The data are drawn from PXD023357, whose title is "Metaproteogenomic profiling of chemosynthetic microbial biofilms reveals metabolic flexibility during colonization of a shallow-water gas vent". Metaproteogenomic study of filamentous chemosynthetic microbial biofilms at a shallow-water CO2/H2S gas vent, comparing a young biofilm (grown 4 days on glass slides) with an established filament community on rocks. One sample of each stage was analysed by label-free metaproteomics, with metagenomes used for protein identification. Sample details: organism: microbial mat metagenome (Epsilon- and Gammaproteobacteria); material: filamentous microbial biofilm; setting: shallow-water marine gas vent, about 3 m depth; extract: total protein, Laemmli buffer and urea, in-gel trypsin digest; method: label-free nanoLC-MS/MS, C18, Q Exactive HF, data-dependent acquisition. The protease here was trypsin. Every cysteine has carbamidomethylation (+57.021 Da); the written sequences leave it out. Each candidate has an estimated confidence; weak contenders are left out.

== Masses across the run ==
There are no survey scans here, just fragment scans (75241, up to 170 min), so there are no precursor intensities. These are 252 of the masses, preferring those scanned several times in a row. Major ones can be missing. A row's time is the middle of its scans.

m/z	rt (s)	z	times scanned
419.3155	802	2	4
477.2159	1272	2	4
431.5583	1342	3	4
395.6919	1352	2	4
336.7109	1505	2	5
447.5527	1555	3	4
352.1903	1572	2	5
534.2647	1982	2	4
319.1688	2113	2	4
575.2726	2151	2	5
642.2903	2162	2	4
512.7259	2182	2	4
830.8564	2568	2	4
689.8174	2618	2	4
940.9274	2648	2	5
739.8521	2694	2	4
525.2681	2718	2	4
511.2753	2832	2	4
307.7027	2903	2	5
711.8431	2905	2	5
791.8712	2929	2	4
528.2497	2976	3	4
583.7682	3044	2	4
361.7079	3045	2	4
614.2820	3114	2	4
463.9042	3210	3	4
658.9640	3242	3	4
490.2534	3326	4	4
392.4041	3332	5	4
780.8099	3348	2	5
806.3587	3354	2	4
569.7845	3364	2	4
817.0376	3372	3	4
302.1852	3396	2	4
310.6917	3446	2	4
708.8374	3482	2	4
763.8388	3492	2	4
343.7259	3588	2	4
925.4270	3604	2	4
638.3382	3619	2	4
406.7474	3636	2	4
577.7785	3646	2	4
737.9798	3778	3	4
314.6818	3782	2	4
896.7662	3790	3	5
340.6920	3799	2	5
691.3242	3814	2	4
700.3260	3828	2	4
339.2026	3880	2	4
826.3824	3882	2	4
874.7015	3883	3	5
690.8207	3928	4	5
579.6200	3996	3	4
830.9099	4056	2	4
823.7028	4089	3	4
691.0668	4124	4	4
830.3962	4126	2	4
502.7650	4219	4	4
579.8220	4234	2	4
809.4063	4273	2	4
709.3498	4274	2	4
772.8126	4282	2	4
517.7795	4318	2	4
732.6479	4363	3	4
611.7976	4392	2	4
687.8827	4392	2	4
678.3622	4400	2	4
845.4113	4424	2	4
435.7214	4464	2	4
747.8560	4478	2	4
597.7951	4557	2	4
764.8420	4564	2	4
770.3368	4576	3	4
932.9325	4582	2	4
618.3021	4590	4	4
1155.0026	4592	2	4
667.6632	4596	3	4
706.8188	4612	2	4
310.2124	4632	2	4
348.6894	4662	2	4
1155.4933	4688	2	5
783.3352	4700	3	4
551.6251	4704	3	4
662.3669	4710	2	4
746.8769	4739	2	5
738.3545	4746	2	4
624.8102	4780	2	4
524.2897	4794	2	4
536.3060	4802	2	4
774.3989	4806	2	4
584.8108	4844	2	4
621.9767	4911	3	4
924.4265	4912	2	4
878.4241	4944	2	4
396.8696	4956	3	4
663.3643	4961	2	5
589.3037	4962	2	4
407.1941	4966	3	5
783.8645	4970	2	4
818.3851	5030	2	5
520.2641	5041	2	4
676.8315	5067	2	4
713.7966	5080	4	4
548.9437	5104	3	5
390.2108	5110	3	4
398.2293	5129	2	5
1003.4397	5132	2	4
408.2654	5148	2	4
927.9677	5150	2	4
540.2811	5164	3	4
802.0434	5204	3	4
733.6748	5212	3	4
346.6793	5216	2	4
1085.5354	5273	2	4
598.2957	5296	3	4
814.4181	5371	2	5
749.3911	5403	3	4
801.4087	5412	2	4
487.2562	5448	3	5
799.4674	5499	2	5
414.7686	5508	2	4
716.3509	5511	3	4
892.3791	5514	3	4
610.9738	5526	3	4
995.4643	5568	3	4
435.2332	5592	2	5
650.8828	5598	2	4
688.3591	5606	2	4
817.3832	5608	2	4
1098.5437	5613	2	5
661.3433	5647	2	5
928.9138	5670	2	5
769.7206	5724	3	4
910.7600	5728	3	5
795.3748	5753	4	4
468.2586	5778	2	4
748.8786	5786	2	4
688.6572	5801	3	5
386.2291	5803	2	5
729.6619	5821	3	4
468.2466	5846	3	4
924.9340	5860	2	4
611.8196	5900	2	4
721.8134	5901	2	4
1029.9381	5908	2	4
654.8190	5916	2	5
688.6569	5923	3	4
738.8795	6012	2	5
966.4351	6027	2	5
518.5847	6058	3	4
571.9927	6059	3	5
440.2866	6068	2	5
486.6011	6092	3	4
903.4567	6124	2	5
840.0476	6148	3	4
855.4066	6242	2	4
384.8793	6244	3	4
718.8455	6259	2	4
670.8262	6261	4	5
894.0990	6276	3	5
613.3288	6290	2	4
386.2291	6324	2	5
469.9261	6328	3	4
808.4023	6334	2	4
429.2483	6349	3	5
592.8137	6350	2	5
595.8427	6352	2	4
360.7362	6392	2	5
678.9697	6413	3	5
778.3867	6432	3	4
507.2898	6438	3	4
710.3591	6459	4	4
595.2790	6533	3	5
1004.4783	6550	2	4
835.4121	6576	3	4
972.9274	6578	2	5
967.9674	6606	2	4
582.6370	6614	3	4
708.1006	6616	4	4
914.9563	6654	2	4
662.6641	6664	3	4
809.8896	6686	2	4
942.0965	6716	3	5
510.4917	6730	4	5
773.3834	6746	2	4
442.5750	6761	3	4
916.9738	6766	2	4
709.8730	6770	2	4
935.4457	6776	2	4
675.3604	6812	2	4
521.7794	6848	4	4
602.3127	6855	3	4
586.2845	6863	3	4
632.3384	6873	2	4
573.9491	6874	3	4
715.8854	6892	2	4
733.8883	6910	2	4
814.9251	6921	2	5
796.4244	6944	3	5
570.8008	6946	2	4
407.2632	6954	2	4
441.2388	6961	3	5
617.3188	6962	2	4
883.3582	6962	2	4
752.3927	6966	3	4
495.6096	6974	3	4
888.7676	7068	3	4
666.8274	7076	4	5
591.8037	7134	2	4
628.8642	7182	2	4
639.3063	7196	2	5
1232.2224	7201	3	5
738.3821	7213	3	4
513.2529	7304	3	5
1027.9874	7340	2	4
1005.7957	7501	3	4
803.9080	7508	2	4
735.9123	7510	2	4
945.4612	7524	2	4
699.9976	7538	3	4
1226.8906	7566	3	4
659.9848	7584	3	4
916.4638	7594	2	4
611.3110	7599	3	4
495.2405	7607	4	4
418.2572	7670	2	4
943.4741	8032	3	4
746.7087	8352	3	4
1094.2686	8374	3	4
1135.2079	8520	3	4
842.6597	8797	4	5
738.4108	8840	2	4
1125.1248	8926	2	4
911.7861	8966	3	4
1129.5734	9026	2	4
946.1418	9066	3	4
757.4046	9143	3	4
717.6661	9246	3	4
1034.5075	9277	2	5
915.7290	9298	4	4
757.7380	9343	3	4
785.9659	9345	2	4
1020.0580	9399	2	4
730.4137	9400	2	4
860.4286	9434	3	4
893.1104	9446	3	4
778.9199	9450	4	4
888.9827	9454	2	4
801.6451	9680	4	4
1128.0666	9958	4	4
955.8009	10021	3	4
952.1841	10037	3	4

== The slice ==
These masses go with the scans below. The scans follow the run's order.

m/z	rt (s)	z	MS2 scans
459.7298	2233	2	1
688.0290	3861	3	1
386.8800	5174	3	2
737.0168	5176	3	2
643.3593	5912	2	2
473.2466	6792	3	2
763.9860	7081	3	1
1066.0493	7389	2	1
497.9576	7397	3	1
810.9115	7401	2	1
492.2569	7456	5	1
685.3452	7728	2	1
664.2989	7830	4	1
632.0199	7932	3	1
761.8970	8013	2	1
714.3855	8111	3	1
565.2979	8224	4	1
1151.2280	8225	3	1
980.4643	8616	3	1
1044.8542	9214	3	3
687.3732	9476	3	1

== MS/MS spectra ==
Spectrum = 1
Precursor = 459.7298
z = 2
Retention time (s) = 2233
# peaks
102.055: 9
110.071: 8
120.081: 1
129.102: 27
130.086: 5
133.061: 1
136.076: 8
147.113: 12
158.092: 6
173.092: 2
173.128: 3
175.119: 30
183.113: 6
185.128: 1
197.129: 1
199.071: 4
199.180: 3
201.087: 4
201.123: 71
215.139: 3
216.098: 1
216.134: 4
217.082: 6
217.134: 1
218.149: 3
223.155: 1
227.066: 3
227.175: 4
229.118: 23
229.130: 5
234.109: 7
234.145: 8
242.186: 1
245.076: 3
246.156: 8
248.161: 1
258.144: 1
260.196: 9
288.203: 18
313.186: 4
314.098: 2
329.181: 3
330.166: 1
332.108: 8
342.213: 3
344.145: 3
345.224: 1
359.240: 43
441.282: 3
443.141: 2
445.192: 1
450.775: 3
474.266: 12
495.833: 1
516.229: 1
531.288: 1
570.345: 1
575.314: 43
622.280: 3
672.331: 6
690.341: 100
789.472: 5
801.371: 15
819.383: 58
Possible identities:
#1 VEDTDLAR (99%)
Peak labels: y6 690.341, a2 201.123, y7 819.383, y5 575.314, y3 359.240, y1 175.119, b2 229.118, y7-H2O 801.371, y4 474.266, imm. E 102.055, y2 246.156, internal DTD 332.108, internal DT 217.082, y1-NH3 158.092, y6-H2O 672.331, y2-NH3 229.130, internal DT-H2O 199.071, y3-NH3 342.213, internal ED-H2O 227.066, internal ED 245.076, b3 344.145, internal DTD-H2O 314.098, b4 445.192, internal LA 185.128, internal TDL 330.166

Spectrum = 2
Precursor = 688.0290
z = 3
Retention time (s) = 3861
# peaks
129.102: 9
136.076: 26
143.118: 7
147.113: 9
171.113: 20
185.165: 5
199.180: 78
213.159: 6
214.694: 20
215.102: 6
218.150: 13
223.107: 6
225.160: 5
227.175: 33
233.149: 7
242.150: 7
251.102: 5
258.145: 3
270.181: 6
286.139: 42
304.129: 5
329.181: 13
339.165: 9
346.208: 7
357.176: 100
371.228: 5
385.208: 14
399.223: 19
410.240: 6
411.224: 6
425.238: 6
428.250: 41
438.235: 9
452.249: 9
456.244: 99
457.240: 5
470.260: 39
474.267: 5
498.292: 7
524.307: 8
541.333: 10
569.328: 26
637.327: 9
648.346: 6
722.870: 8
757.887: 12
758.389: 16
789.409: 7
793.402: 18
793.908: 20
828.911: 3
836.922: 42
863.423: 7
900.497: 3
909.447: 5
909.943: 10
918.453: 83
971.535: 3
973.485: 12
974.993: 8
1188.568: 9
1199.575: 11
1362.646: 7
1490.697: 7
Possible identities:
#1 IIYSAAVRPNNPEYQKAQ (99%)
Peak labels: y16^2 918.453, a2 199.180, y15^2 836.922, b2 227.175, imm. Y 136.076, y14^2 13C 793.908, y14^2 793.402, y13^2 13C 758.389, y3-NH3 329.181, y13^2 757.887, y16-NH3^2 909.943, y10 1188.568, y5 637.327, y17^2 974.993, y7 863.423, internal AAV 242.150, y3 346.208, y16-H2O^2 909.447, y4 474.267, y4-NH3 457.240

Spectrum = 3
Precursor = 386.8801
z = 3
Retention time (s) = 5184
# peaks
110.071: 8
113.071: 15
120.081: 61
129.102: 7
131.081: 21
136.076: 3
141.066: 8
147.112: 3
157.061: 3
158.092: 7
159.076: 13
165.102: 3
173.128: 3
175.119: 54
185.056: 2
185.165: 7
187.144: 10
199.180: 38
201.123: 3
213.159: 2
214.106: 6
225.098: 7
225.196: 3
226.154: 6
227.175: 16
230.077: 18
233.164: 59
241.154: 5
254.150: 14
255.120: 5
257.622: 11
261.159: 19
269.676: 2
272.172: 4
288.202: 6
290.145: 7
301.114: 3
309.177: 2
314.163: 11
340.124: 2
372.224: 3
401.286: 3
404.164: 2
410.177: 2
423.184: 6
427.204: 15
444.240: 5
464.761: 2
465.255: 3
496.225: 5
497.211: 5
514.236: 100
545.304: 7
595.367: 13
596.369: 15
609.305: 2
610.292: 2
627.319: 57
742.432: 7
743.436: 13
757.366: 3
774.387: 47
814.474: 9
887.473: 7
Possible identities:
#1 TAFVLISHDR (70%)
#2 TAVFLISHDR (15%)
These differ by one swap of neighbours.
Peak labels, assuming the first: y4 514.236, imm. F 120.081, y5 627.319, y1 175.119, internal LI-CO 199.180, internal LI 227.175, y3 427.204, y5^2 314.163, y4^2 257.622, imm. H 110.071, y1-NH3 158.092, y2 290.145, internal VL-CO 185.165, internal SH 225.098, y3^2 214.106, y4-NH3 497.211, y4-H2O 496.225, internal IS 201.123, internal IS-CO 173.128, internal SHD 340.124, y5-NH3 610.292, y5-H2O 609.305, internal VL 213.159, y3-NH3 410.177

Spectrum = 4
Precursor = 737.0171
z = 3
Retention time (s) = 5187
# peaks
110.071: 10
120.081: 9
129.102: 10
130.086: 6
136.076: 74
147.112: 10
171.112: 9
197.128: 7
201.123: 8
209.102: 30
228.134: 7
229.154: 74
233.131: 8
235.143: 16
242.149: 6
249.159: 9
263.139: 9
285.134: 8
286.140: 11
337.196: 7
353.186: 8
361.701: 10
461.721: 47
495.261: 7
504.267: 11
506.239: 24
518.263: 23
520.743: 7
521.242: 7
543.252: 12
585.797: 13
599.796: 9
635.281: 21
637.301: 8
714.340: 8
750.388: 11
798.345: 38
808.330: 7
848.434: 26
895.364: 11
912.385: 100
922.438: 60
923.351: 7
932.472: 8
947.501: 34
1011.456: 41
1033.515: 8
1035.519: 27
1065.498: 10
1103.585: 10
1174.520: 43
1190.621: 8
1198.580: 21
Possible identities:
#1 AHKGDQIGDIYVNYENNMK (99%)
Peak labels: y7 912.385, imm. Y 136.076, b9 922.438, b9^2 461.721, y9 1174.520, y8 1011.456, y6 798.345, b2 209.102, b10 1035.519, y4 506.239, b10^2 518.263, b11 1198.580, y5 635.281, internal YV-CO 235.143, y7-NH3 895.364, internal IGD 286.140, b7 750.388, y1 147.112, imm. H 110.071, y1-H2O 129.102, internal YV 263.139, b11^2 599.796, internal IG 171.112, b6 637.301, b3 337.196, y1-NH3 130.086, internal QI 242.149

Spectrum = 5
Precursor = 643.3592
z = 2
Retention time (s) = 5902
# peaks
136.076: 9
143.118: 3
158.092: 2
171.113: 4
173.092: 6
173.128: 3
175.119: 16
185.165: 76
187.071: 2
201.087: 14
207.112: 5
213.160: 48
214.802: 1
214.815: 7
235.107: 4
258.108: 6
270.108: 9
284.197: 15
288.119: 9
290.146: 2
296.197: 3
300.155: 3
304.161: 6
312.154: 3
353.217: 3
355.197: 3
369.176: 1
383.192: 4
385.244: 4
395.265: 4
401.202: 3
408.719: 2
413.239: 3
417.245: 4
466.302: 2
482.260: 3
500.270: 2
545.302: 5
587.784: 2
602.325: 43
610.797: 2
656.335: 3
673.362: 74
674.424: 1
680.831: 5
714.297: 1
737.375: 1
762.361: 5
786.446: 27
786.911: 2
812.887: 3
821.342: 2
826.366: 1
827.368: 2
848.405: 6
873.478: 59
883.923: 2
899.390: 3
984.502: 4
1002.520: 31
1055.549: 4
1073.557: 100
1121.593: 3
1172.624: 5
Possible identities:
#1 LVAESIAGQLER (99%)
Peak labels: y10 1073.557, a2 185.165, y6 673.362, y8 873.478, b2 213.160, y5 602.325, y9 1002.520, y7 786.446, y1 175.119, b3 284.197, internal AE 201.087, internal AES-H2O 270.108, internal AES 288.119, internal AE-CO 173.092, y2 304.161, y11 1172.624, y4 545.302, internal VA 171.113, y10-H2O 1055.549, y9-H2O 984.502, a4 385.244, y3 417.245, internal AESI 401.202, b4 413.239, b5-H2O 482.260, internal VAE 300.155, internal VA-CO 143.118, y6-NH3 656.335, b5 500.270, y1-NH3 158.092

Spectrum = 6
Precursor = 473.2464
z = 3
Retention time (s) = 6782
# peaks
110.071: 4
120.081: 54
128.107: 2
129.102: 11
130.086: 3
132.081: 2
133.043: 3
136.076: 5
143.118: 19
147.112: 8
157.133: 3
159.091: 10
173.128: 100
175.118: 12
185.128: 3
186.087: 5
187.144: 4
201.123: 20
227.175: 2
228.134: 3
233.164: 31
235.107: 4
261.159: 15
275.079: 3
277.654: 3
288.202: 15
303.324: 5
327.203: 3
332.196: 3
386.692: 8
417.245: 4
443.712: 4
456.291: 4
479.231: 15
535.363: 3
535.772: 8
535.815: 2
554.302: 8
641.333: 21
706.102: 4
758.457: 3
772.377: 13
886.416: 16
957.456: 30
Possible identities:
#1 SLFLANMSHEIR (98%)
Peak labels: a2 173.128, imm. F 120.081, internal LF-CO 233.164, y8 957.456, y5 641.333, b2 201.123, y7 886.416, y2 288.202, y8^2 479.231, internal LF 261.159, y6 772.377, y1 175.118, y9^2 535.772, y4 554.302, y6^2 386.692, internal AN 186.087, y3 417.245, imm. H 110.071, y7^2 443.712, y4^2 277.654, internal LA 185.128, internal FLA 332.196, internal LA-CO 157.133

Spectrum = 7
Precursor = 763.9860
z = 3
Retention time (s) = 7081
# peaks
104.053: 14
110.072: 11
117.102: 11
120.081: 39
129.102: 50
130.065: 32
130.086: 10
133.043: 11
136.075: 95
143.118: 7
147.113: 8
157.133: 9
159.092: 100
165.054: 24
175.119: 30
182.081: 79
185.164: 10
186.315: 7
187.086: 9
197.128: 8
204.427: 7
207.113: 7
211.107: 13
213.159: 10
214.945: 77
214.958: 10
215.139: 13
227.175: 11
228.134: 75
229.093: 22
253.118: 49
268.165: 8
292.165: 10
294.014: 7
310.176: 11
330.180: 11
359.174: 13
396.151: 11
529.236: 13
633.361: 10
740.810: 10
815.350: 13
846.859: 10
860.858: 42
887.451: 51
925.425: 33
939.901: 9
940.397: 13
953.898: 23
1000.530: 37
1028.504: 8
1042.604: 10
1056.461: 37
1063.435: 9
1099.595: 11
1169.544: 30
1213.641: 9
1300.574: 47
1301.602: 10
Possible identities:
#1 YKELVEEHPMCSGCWMAY (90%)
Peak labels: imm. W 159.092, imm. Y 136.075, y1 182.081, y2 253.118, b14^2 860.858, b15^2 953.898, imm. M 104.053, b3^2 211.107, imm. H 110.072, internal EEH 396.151, imm. C(cam) 133.043, b2 292.165, b5 633.361, b8 1028.504

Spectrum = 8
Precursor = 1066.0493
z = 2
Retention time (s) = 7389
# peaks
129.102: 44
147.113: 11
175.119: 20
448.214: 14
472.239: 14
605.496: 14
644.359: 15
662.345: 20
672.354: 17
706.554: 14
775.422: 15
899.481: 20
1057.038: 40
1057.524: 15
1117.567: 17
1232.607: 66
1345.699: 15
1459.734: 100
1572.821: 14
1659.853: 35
Possible identities: none found

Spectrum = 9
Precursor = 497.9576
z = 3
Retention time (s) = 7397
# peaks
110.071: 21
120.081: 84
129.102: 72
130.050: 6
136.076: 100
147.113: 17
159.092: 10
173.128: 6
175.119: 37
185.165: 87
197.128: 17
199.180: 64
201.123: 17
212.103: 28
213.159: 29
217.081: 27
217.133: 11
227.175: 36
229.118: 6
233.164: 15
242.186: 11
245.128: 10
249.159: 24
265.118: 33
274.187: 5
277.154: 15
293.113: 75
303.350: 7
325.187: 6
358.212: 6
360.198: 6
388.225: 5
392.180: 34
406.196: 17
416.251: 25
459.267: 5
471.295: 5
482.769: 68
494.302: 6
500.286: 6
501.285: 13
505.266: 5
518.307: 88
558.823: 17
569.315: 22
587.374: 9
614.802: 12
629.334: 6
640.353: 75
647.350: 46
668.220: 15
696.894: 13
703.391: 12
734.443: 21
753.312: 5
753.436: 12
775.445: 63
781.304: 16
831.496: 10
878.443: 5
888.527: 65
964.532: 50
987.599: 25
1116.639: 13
Possible identities:
#1 VLYEVLKEPFVR (99%)
Peak labels: imm. Y 136.076, y4 518.307, a2 185.165, imm. F 120.081, internal YE 293.113, y10^2 640.353, y7 888.527, y6 775.445, y5 647.350, y1 175.119, internal YEV 392.180, internal YE-CO 265.118, b2 213.159, y8 987.599, internal LY-CO 249.159, y9^2 558.823, internal EV-CO 201.123, internal LYE 406.196, internal LY 277.154, y11^2 696.894, y9 1116.639, y4-NH3 501.285, internal LK 242.186, internal PF-CO 217.133, internal PF 245.128, y8^2 494.302, internal EV 229.118, y5-H2O 629.334, b3-H2O 358.212, b4 505.266, y6^2 388.225, y2 274.187

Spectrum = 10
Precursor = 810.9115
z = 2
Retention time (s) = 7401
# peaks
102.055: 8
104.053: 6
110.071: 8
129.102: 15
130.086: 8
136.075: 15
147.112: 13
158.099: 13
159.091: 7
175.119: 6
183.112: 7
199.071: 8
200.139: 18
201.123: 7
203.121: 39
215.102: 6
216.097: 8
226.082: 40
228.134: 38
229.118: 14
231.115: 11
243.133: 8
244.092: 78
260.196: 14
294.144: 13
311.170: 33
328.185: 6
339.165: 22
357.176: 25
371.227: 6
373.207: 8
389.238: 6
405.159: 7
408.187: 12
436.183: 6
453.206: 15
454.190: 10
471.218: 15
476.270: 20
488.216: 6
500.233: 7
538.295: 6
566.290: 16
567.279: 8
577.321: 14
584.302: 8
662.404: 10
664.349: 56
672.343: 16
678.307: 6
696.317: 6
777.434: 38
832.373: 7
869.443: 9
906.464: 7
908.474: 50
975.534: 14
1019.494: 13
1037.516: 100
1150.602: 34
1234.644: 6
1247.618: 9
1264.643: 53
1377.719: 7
Possible identities:
#1 ENINIEMISTSEIK (99%)
Peak labels: y9 1037.516, b2 244.092, y6 664.349, y11 1264.643, y8 908.474, b2-H2O 226.082, internal NI 228.134, y7 777.434, y10 1150.602, b3 357.176, b3-H2O 339.165, y4 476.270, internal NI-CO 200.139, b5-H2O 566.290, b4 471.218, y1-H2O 129.102, b4-H2O 453.206, y2 260.196, y5 577.321, y1 147.112, b4-NH3 454.190, y11-NH3 1247.618, b5 584.302, b5-NH3 567.279, y1-NH3 130.086, a1 102.055, internal IE 243.133, a2 216.097, internal IS 201.123, internal IS-H2O 183.112, y12 1377.719, internal STSE 405.159, imm. M 104.053, b6-NH3 696.317, y3-H2O 371.227, y3 389.238, internal NIEM 488.216

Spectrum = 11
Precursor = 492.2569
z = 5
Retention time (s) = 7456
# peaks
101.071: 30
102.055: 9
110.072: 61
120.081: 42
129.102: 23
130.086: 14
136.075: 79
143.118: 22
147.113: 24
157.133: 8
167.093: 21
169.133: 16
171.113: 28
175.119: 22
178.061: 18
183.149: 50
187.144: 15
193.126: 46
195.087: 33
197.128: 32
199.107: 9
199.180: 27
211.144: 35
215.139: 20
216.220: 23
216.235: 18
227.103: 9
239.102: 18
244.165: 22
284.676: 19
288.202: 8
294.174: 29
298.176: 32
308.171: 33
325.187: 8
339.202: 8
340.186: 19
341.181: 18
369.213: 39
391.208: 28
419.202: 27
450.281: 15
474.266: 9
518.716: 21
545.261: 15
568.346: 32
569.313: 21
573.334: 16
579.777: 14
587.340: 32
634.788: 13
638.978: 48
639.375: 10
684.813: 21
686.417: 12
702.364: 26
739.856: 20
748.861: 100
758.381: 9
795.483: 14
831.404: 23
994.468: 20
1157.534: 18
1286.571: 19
Possible identities:
#1 ITTPLQIGHPLEYYEDHFRK (99%)
Peak labels: y11^2 748.861, imm. Y 136.075, imm. H 110.072, internal PL-CO 183.149, imm. F 120.081, internal PL 211.144, internal IGH 308.171, internal GH 195.087, b3-H2O 298.176, y4 587.340, b2-H2O 197.128, imm. Q 101.071, y4^2 294.174, internal IG 171.113, y5 702.364, y1 147.113, y6 831.404, y1-H2O 129.102, internal IG-CO 143.118, internal GH-CO 167.093, y11-H2O^2 739.856, y7 994.468, b2 215.139, internal PLE 340.186, y9 1286.571, y8 1157.534, a2 187.144, y12^3 545.261, y3 450.281, y1-NH3 130.086, y9-H2O^2 634.788, internal TP 199.107, imm. E 102.055, internal PLQ 339.202

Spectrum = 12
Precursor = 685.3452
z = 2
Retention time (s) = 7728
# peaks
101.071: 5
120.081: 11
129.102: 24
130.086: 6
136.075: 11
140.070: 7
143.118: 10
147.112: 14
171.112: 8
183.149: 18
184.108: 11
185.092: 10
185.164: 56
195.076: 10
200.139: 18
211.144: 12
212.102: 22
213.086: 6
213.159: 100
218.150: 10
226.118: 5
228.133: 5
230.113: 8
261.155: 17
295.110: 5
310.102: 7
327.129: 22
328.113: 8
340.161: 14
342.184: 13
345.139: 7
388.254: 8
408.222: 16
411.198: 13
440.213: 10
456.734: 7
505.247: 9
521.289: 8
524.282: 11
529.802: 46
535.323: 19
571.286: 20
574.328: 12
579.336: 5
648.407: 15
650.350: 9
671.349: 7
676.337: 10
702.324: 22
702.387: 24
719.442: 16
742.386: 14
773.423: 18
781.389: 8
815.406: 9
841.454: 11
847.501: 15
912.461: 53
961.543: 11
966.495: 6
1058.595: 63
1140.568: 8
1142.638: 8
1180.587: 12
Possible identities:
#1 QTDLPIMYFNK (99%)
Peak labels: y7 912.461, y1-H2O 129.102, b3-H2O 327.129, y5 702.324, b2-H2O 212.102, y4 571.286, y2 261.155, y3 408.222, y1 147.112, internal PIM 342.184, imm. F 120.081, imm. Y 136.075, b4-H2O 440.213, prec-H2O^2 676.337, internal PIMY 505.247, y6 815.406, b6-H2O 650.350, b3-NH3 328.113, b2 230.113, y9 1140.568, b7-H2O 781.389, y7^2 456.734, b3 345.139, y1-NH3 130.086, b2-NH3 213.086, a1 101.071

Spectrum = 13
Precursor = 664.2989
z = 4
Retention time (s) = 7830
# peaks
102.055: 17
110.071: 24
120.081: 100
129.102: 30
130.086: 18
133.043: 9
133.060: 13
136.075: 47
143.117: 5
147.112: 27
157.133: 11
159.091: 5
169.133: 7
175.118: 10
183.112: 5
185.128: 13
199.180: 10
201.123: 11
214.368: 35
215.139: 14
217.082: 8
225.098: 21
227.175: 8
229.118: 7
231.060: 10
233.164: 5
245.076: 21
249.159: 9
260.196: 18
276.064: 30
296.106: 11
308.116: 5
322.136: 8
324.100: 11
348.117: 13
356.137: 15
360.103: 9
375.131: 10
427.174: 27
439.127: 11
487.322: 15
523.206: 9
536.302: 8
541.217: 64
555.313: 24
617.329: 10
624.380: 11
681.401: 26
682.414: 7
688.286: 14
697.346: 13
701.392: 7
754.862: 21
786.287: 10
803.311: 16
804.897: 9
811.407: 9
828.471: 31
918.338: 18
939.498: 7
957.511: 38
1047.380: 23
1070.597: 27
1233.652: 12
Possible identities:
#1 HSMANFDDEVDCYIEFGHGAVLK (99%)
Peak labels: imm. F 120.081, b5 541.217, imm. Y 136.075, y9 957.511, y8 828.471, y1-H2O 129.102, internal DC 276.064, b4 427.174, y10 1070.597, y1 147.112, y7 681.401, imm. H 110.071, b9 1047.380, y13^2 754.862, b2 225.098, internal DE 245.076, y1-NH3 130.086, y2 260.196, b8 918.338, imm. E 102.055, b7 803.311, b3 356.137, y5 487.322, b6 688.286, y12^2 697.346, y11 1233.652, internal CY-CO 296.106, internal EV-CO 201.123, internal DCY 439.127, internal CY 324.100, y6 624.380, internal VDC 375.131, b7-NH3 786.287, y11^2 617.329, internal DD 231.060, imm. C(cam) 133.043, b5-H2O 523.206, internal DDE 360.103, internal DE-CO 217.082, internal EV 229.118, y9-H2O 939.498

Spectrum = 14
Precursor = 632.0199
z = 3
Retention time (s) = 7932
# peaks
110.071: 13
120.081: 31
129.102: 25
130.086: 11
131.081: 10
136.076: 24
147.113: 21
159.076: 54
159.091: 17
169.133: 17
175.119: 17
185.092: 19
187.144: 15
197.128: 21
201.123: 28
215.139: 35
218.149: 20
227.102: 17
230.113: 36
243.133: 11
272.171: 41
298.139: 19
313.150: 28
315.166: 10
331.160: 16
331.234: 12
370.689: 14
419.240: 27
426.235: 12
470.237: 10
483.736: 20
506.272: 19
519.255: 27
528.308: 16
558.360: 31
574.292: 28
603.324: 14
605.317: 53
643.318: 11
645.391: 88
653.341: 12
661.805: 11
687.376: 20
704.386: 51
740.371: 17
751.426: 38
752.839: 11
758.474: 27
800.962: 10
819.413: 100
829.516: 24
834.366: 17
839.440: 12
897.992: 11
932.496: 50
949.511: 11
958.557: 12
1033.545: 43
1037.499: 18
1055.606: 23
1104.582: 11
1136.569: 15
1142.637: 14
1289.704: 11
Possible identities:
#1 VPSAIHFSPEALSGGLLAK (99%)
Peak labels: y7 645.391, imm. F 120.081, y6 558.360, y2-NH3 201.123, y8 758.474, y1-H2O 129.102, y9 829.516, y11 1055.606, b2 197.128, y1 147.113, y2 218.149, internal PSAIH 506.272, internal PEA 298.139, a2 169.133, y11^2 528.308, b11 1136.569, y12 1142.637, imm. H 110.071, b8 839.440, internal PSAIHF 653.341, y10 958.557, y3 331.234, y1-NH3 130.086, y13 1289.704, y18^2 897.992, internal LSGG 315.166

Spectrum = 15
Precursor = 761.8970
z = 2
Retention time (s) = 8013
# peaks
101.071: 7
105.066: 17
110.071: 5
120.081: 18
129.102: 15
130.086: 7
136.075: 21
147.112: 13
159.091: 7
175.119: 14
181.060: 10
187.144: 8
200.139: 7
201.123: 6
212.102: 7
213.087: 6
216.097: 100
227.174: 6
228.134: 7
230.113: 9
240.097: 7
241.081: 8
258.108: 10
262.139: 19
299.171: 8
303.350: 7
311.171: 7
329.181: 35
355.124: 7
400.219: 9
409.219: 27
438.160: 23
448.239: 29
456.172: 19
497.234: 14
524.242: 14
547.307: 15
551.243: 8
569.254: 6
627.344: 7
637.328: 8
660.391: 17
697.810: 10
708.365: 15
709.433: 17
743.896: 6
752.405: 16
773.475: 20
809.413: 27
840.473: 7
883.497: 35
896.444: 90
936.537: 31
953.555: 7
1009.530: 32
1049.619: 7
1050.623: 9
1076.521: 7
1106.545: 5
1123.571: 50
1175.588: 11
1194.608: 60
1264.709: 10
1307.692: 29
Possible identities:
#1 SQLANLSTALDSFR (99%)
Peak labels: b2 216.097, y8 896.444, y11 1194.608, y10 1123.571, b3 329.181, y9 1009.530, y12 1307.692, y7 809.413, y3 409.219, imm. F 120.081, y6 708.365, y1 175.119, b5-NH3 497.234, y4 524.242, b4 400.219, y5 637.328, internal LAN 299.171, b6 627.344, internal NL 228.134, b3-H2O 311.171, imm. Q 101.071, internal NL-CO 200.139, internal LS 201.123, y10-NH3 1106.545

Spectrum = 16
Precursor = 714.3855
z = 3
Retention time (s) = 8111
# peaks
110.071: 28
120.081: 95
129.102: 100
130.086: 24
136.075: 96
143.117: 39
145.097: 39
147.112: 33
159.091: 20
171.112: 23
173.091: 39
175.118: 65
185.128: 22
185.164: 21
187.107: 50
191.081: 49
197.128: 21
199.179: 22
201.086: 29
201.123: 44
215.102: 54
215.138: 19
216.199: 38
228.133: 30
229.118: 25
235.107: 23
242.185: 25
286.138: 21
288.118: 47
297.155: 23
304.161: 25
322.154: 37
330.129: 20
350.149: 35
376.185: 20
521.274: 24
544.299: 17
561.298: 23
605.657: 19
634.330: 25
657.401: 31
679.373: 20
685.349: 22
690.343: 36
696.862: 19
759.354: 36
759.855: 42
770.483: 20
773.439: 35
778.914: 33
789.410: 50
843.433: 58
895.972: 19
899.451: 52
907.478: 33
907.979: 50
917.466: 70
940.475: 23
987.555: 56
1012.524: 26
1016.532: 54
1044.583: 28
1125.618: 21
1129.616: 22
Possible identities:
#1 DILKEGQEVIVQVQ(deam)KEER (99%)
Peak labels: y7 917.466, y1 175.118, y8 1016.532, y7-H2O 899.451, y6 789.410, a2 201.123, y5 690.343, b9 1012.524, y2 304.161, b2 229.118, y4 561.298, y9 1129.616, b10 1125.618, y11^2 679.373

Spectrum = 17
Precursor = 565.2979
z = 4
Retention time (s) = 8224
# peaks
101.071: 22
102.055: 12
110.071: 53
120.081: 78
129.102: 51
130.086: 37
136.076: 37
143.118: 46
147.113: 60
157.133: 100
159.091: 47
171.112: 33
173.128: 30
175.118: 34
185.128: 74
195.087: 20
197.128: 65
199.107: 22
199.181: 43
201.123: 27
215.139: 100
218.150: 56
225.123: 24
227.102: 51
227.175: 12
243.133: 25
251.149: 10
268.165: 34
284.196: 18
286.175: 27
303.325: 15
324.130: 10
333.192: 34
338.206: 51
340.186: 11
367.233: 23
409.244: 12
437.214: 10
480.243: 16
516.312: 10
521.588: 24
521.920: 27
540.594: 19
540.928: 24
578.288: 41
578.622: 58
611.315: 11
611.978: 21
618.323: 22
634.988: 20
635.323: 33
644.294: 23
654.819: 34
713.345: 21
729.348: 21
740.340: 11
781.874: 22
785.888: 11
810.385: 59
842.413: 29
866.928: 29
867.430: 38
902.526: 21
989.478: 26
Possible identities:
#1 ELLAVLGHELGHFSHGDIWK (99%)
Peak labels: internal LA-CO 157.133, a2 215.139, imm. F 120.081, internal LA 185.128, y1 147.113, y14^2 810.385, y15^3 13C 578.622, imm. H 110.071, y1-H2O 129.102, b3-H2O 338.206, imm. W 159.091, internal AV-CO 143.118, internal LL-CO 199.181, y15^3 578.288, y15^2 13C 867.430, y1-NH3 130.086, y2 333.192, internal AV 171.112, y17^3 13C 635.323, y7 842.413, y15^2 866.928, y13^3 13C 521.920, y8 989.478, b2 243.133, y13^3 521.588, y14^3 13C 540.928, b2-H2O 225.123, y13^2 781.874, y5 618.323, y12^2 713.345, internal GH 195.087, y17^3 634.988, y14^3 540.594, internal LAV 284.196, b4-H2O 409.244, a1 102.055, internal LL 227.175, y16^3 611.315, internal LGHE 437.214, internal GHE 324.130

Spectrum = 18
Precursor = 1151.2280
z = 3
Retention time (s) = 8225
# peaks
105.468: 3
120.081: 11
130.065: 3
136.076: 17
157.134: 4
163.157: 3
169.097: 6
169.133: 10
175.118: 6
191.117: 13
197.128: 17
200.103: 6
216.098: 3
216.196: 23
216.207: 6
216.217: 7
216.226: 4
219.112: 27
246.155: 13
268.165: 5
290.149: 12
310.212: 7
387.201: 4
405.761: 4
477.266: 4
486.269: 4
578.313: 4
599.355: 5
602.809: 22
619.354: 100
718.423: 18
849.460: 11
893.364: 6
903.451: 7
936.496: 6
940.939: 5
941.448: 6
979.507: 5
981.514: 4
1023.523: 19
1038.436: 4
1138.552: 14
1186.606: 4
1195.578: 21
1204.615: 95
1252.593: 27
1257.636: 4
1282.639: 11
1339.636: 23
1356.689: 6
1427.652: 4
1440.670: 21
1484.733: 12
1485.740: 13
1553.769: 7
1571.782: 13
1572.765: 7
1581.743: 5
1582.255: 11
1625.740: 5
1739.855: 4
Possible identities:
#1 AFAPVIFDATHSVQSPASGGATSGGDSSMVPYLAR (99%)
Peak labels: y5 619.354, y12 1252.593, b2 219.112, y13 1339.636, y11 1195.578, y14 1440.670, y9 1023.523, y6 718.423, imm. Y 136.076, internal PV 197.128, y10 1138.552, y2 246.155, b14 13C 1485.740, a2 191.117, b15 1571.782, b3 290.149, b14 1484.733, y7 849.460, imm. F 120.081, y32^2 13C 1582.255, internal PV-CO 169.133, y32-H2O^2 1572.765, b15-H2O 1553.769, internal PVI 310.212, y8 936.496, y20^2 13C 941.448, internal AP 169.097, y1 175.118, b13 1356.689, y17 1625.740, b6 599.355, internal APV 268.165, y32^2 1581.743, y20^2 940.939, b17 1739.855, b4 387.201, b5 486.269, internal QS 216.098

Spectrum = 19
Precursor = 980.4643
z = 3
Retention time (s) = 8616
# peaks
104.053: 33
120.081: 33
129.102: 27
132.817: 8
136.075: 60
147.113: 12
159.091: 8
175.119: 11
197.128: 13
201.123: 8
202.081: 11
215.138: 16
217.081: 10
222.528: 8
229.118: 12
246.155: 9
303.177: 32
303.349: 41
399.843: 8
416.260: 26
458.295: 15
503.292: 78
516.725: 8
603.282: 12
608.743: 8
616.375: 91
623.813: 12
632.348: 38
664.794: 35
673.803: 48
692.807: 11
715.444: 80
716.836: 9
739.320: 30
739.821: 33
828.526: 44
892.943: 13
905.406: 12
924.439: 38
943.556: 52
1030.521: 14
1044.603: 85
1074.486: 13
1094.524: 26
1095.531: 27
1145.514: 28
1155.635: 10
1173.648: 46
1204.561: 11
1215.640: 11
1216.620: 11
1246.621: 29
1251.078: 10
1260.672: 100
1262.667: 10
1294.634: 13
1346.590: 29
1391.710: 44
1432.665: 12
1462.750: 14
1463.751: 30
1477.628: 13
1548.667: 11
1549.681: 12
Possible identities:
#1 LGMLGMHGNYASNMAMSETDLVISLGAR (99%)
Peak labels: y12 1260.672, y6 616.375, y10 1044.603, y7 715.444, y5 503.292, imm. Y 136.075, y9 943.556, b13^2 673.803, y11 1173.648, y8 828.526, y13 1391.710, y18-H2O^2 924.439, b13-H2O^2 664.794, b14^2 13C 739.821, imm. M 104.053, y3 303.177, b14^2 739.320, b13 1346.590, b11 1145.514, y4 416.260, y14 1462.750, b10 1074.486, b14 1477.628, internal DL 229.118, b15 13C 1549.681, y1 175.119, internal SN 202.081, b15 1548.667, y11-H2O 1155.635, internal SE 217.081, y2 246.155, internal IS 201.123

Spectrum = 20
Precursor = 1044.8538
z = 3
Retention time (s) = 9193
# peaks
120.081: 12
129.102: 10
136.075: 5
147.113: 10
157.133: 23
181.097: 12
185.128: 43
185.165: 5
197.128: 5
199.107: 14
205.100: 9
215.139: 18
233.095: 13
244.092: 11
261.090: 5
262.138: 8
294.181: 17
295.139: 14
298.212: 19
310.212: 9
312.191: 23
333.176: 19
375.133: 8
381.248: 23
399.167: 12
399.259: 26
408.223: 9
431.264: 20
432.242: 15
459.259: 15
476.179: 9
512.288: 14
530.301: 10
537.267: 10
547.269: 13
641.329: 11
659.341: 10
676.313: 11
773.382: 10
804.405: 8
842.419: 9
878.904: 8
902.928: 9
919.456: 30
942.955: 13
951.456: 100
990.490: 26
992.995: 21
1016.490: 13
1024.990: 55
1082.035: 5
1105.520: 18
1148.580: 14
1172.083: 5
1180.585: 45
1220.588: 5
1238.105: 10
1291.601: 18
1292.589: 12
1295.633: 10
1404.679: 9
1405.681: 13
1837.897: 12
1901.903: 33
Possible identities: unassigned

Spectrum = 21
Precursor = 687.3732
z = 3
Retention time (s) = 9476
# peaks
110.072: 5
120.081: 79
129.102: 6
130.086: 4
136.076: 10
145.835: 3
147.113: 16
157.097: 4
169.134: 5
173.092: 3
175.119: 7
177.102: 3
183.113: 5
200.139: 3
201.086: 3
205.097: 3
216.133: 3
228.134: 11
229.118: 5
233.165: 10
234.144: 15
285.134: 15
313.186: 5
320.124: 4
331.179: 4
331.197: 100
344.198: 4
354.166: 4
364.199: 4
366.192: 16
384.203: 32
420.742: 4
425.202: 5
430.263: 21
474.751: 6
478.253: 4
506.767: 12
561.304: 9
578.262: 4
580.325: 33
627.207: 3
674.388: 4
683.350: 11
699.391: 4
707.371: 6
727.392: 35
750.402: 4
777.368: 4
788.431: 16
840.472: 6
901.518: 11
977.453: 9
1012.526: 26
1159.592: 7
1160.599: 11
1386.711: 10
Possible identities:
#1 HFVPVFIDGFLNIMVPSK (99%)
Peak labels: y3 331.197, imm. F 120.081, b6 727.392, b5 580.325, b3 384.203, b9 1012.526, y4 430.263, b3-H2O 366.192, y7 788.431, y1 147.113, b2 285.134, y2 234.144, b9^2 506.767, internal LN 228.134, y8 901.518, b12 1386.711, y5 561.304, b10 1159.592, b7 840.472, y1-H2O 129.102, internal ID 229.118, imm. H 110.072, y3-H2O 313.186, y3-H2O^2 157.097, b6^2 364.199, internal FVP 344.198, b8^2 478.253, y6 674.388, b13^2 750.402, internal DGF 320.124, b7^2 420.742, y1-NH3 130.086, internal LN-CO 200.139, internal GF-CO 177.102, internal GF 205.097, y2-H2O 216.133

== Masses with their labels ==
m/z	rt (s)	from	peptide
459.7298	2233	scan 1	VEDTDLAR
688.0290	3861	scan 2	IIYSAAVRPNNPEYQKAQ
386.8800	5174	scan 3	TAFVLISHDR (uncertain)
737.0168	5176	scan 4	AHKGDQIGDIYVNYENNMK
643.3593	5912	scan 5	LVAESIAGQLER
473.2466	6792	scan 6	SLFLANMSHEIR
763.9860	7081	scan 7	YKELVEEHPMCSGCWMAY
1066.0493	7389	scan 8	unknown
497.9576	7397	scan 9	VLYEVLKEPFVR
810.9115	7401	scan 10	ENINIEMISTSEIK
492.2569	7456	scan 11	ITTPLQIGHPLEYYEDHFRK
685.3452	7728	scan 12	QTDLPIMYFNK
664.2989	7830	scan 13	HSMANFDDEVDCYIEFGHGAVLK
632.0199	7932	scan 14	VPSAIHFSPEALSGGLLAK
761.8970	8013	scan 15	SQLANLSTALDSFR
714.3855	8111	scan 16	DILKEGQEVIVQVQ(deam)KEER
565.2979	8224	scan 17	ELLAVLGHELGHFSHGDIWK
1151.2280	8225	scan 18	AFAPVIFDATHSVQSPASGGATSGGDSSMVPYLAR
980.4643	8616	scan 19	LGMLGMHGNYASNMAMSETDLVISLGAR
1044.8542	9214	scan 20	unknown
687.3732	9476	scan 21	HFVPVFIDGFLNIMVPSK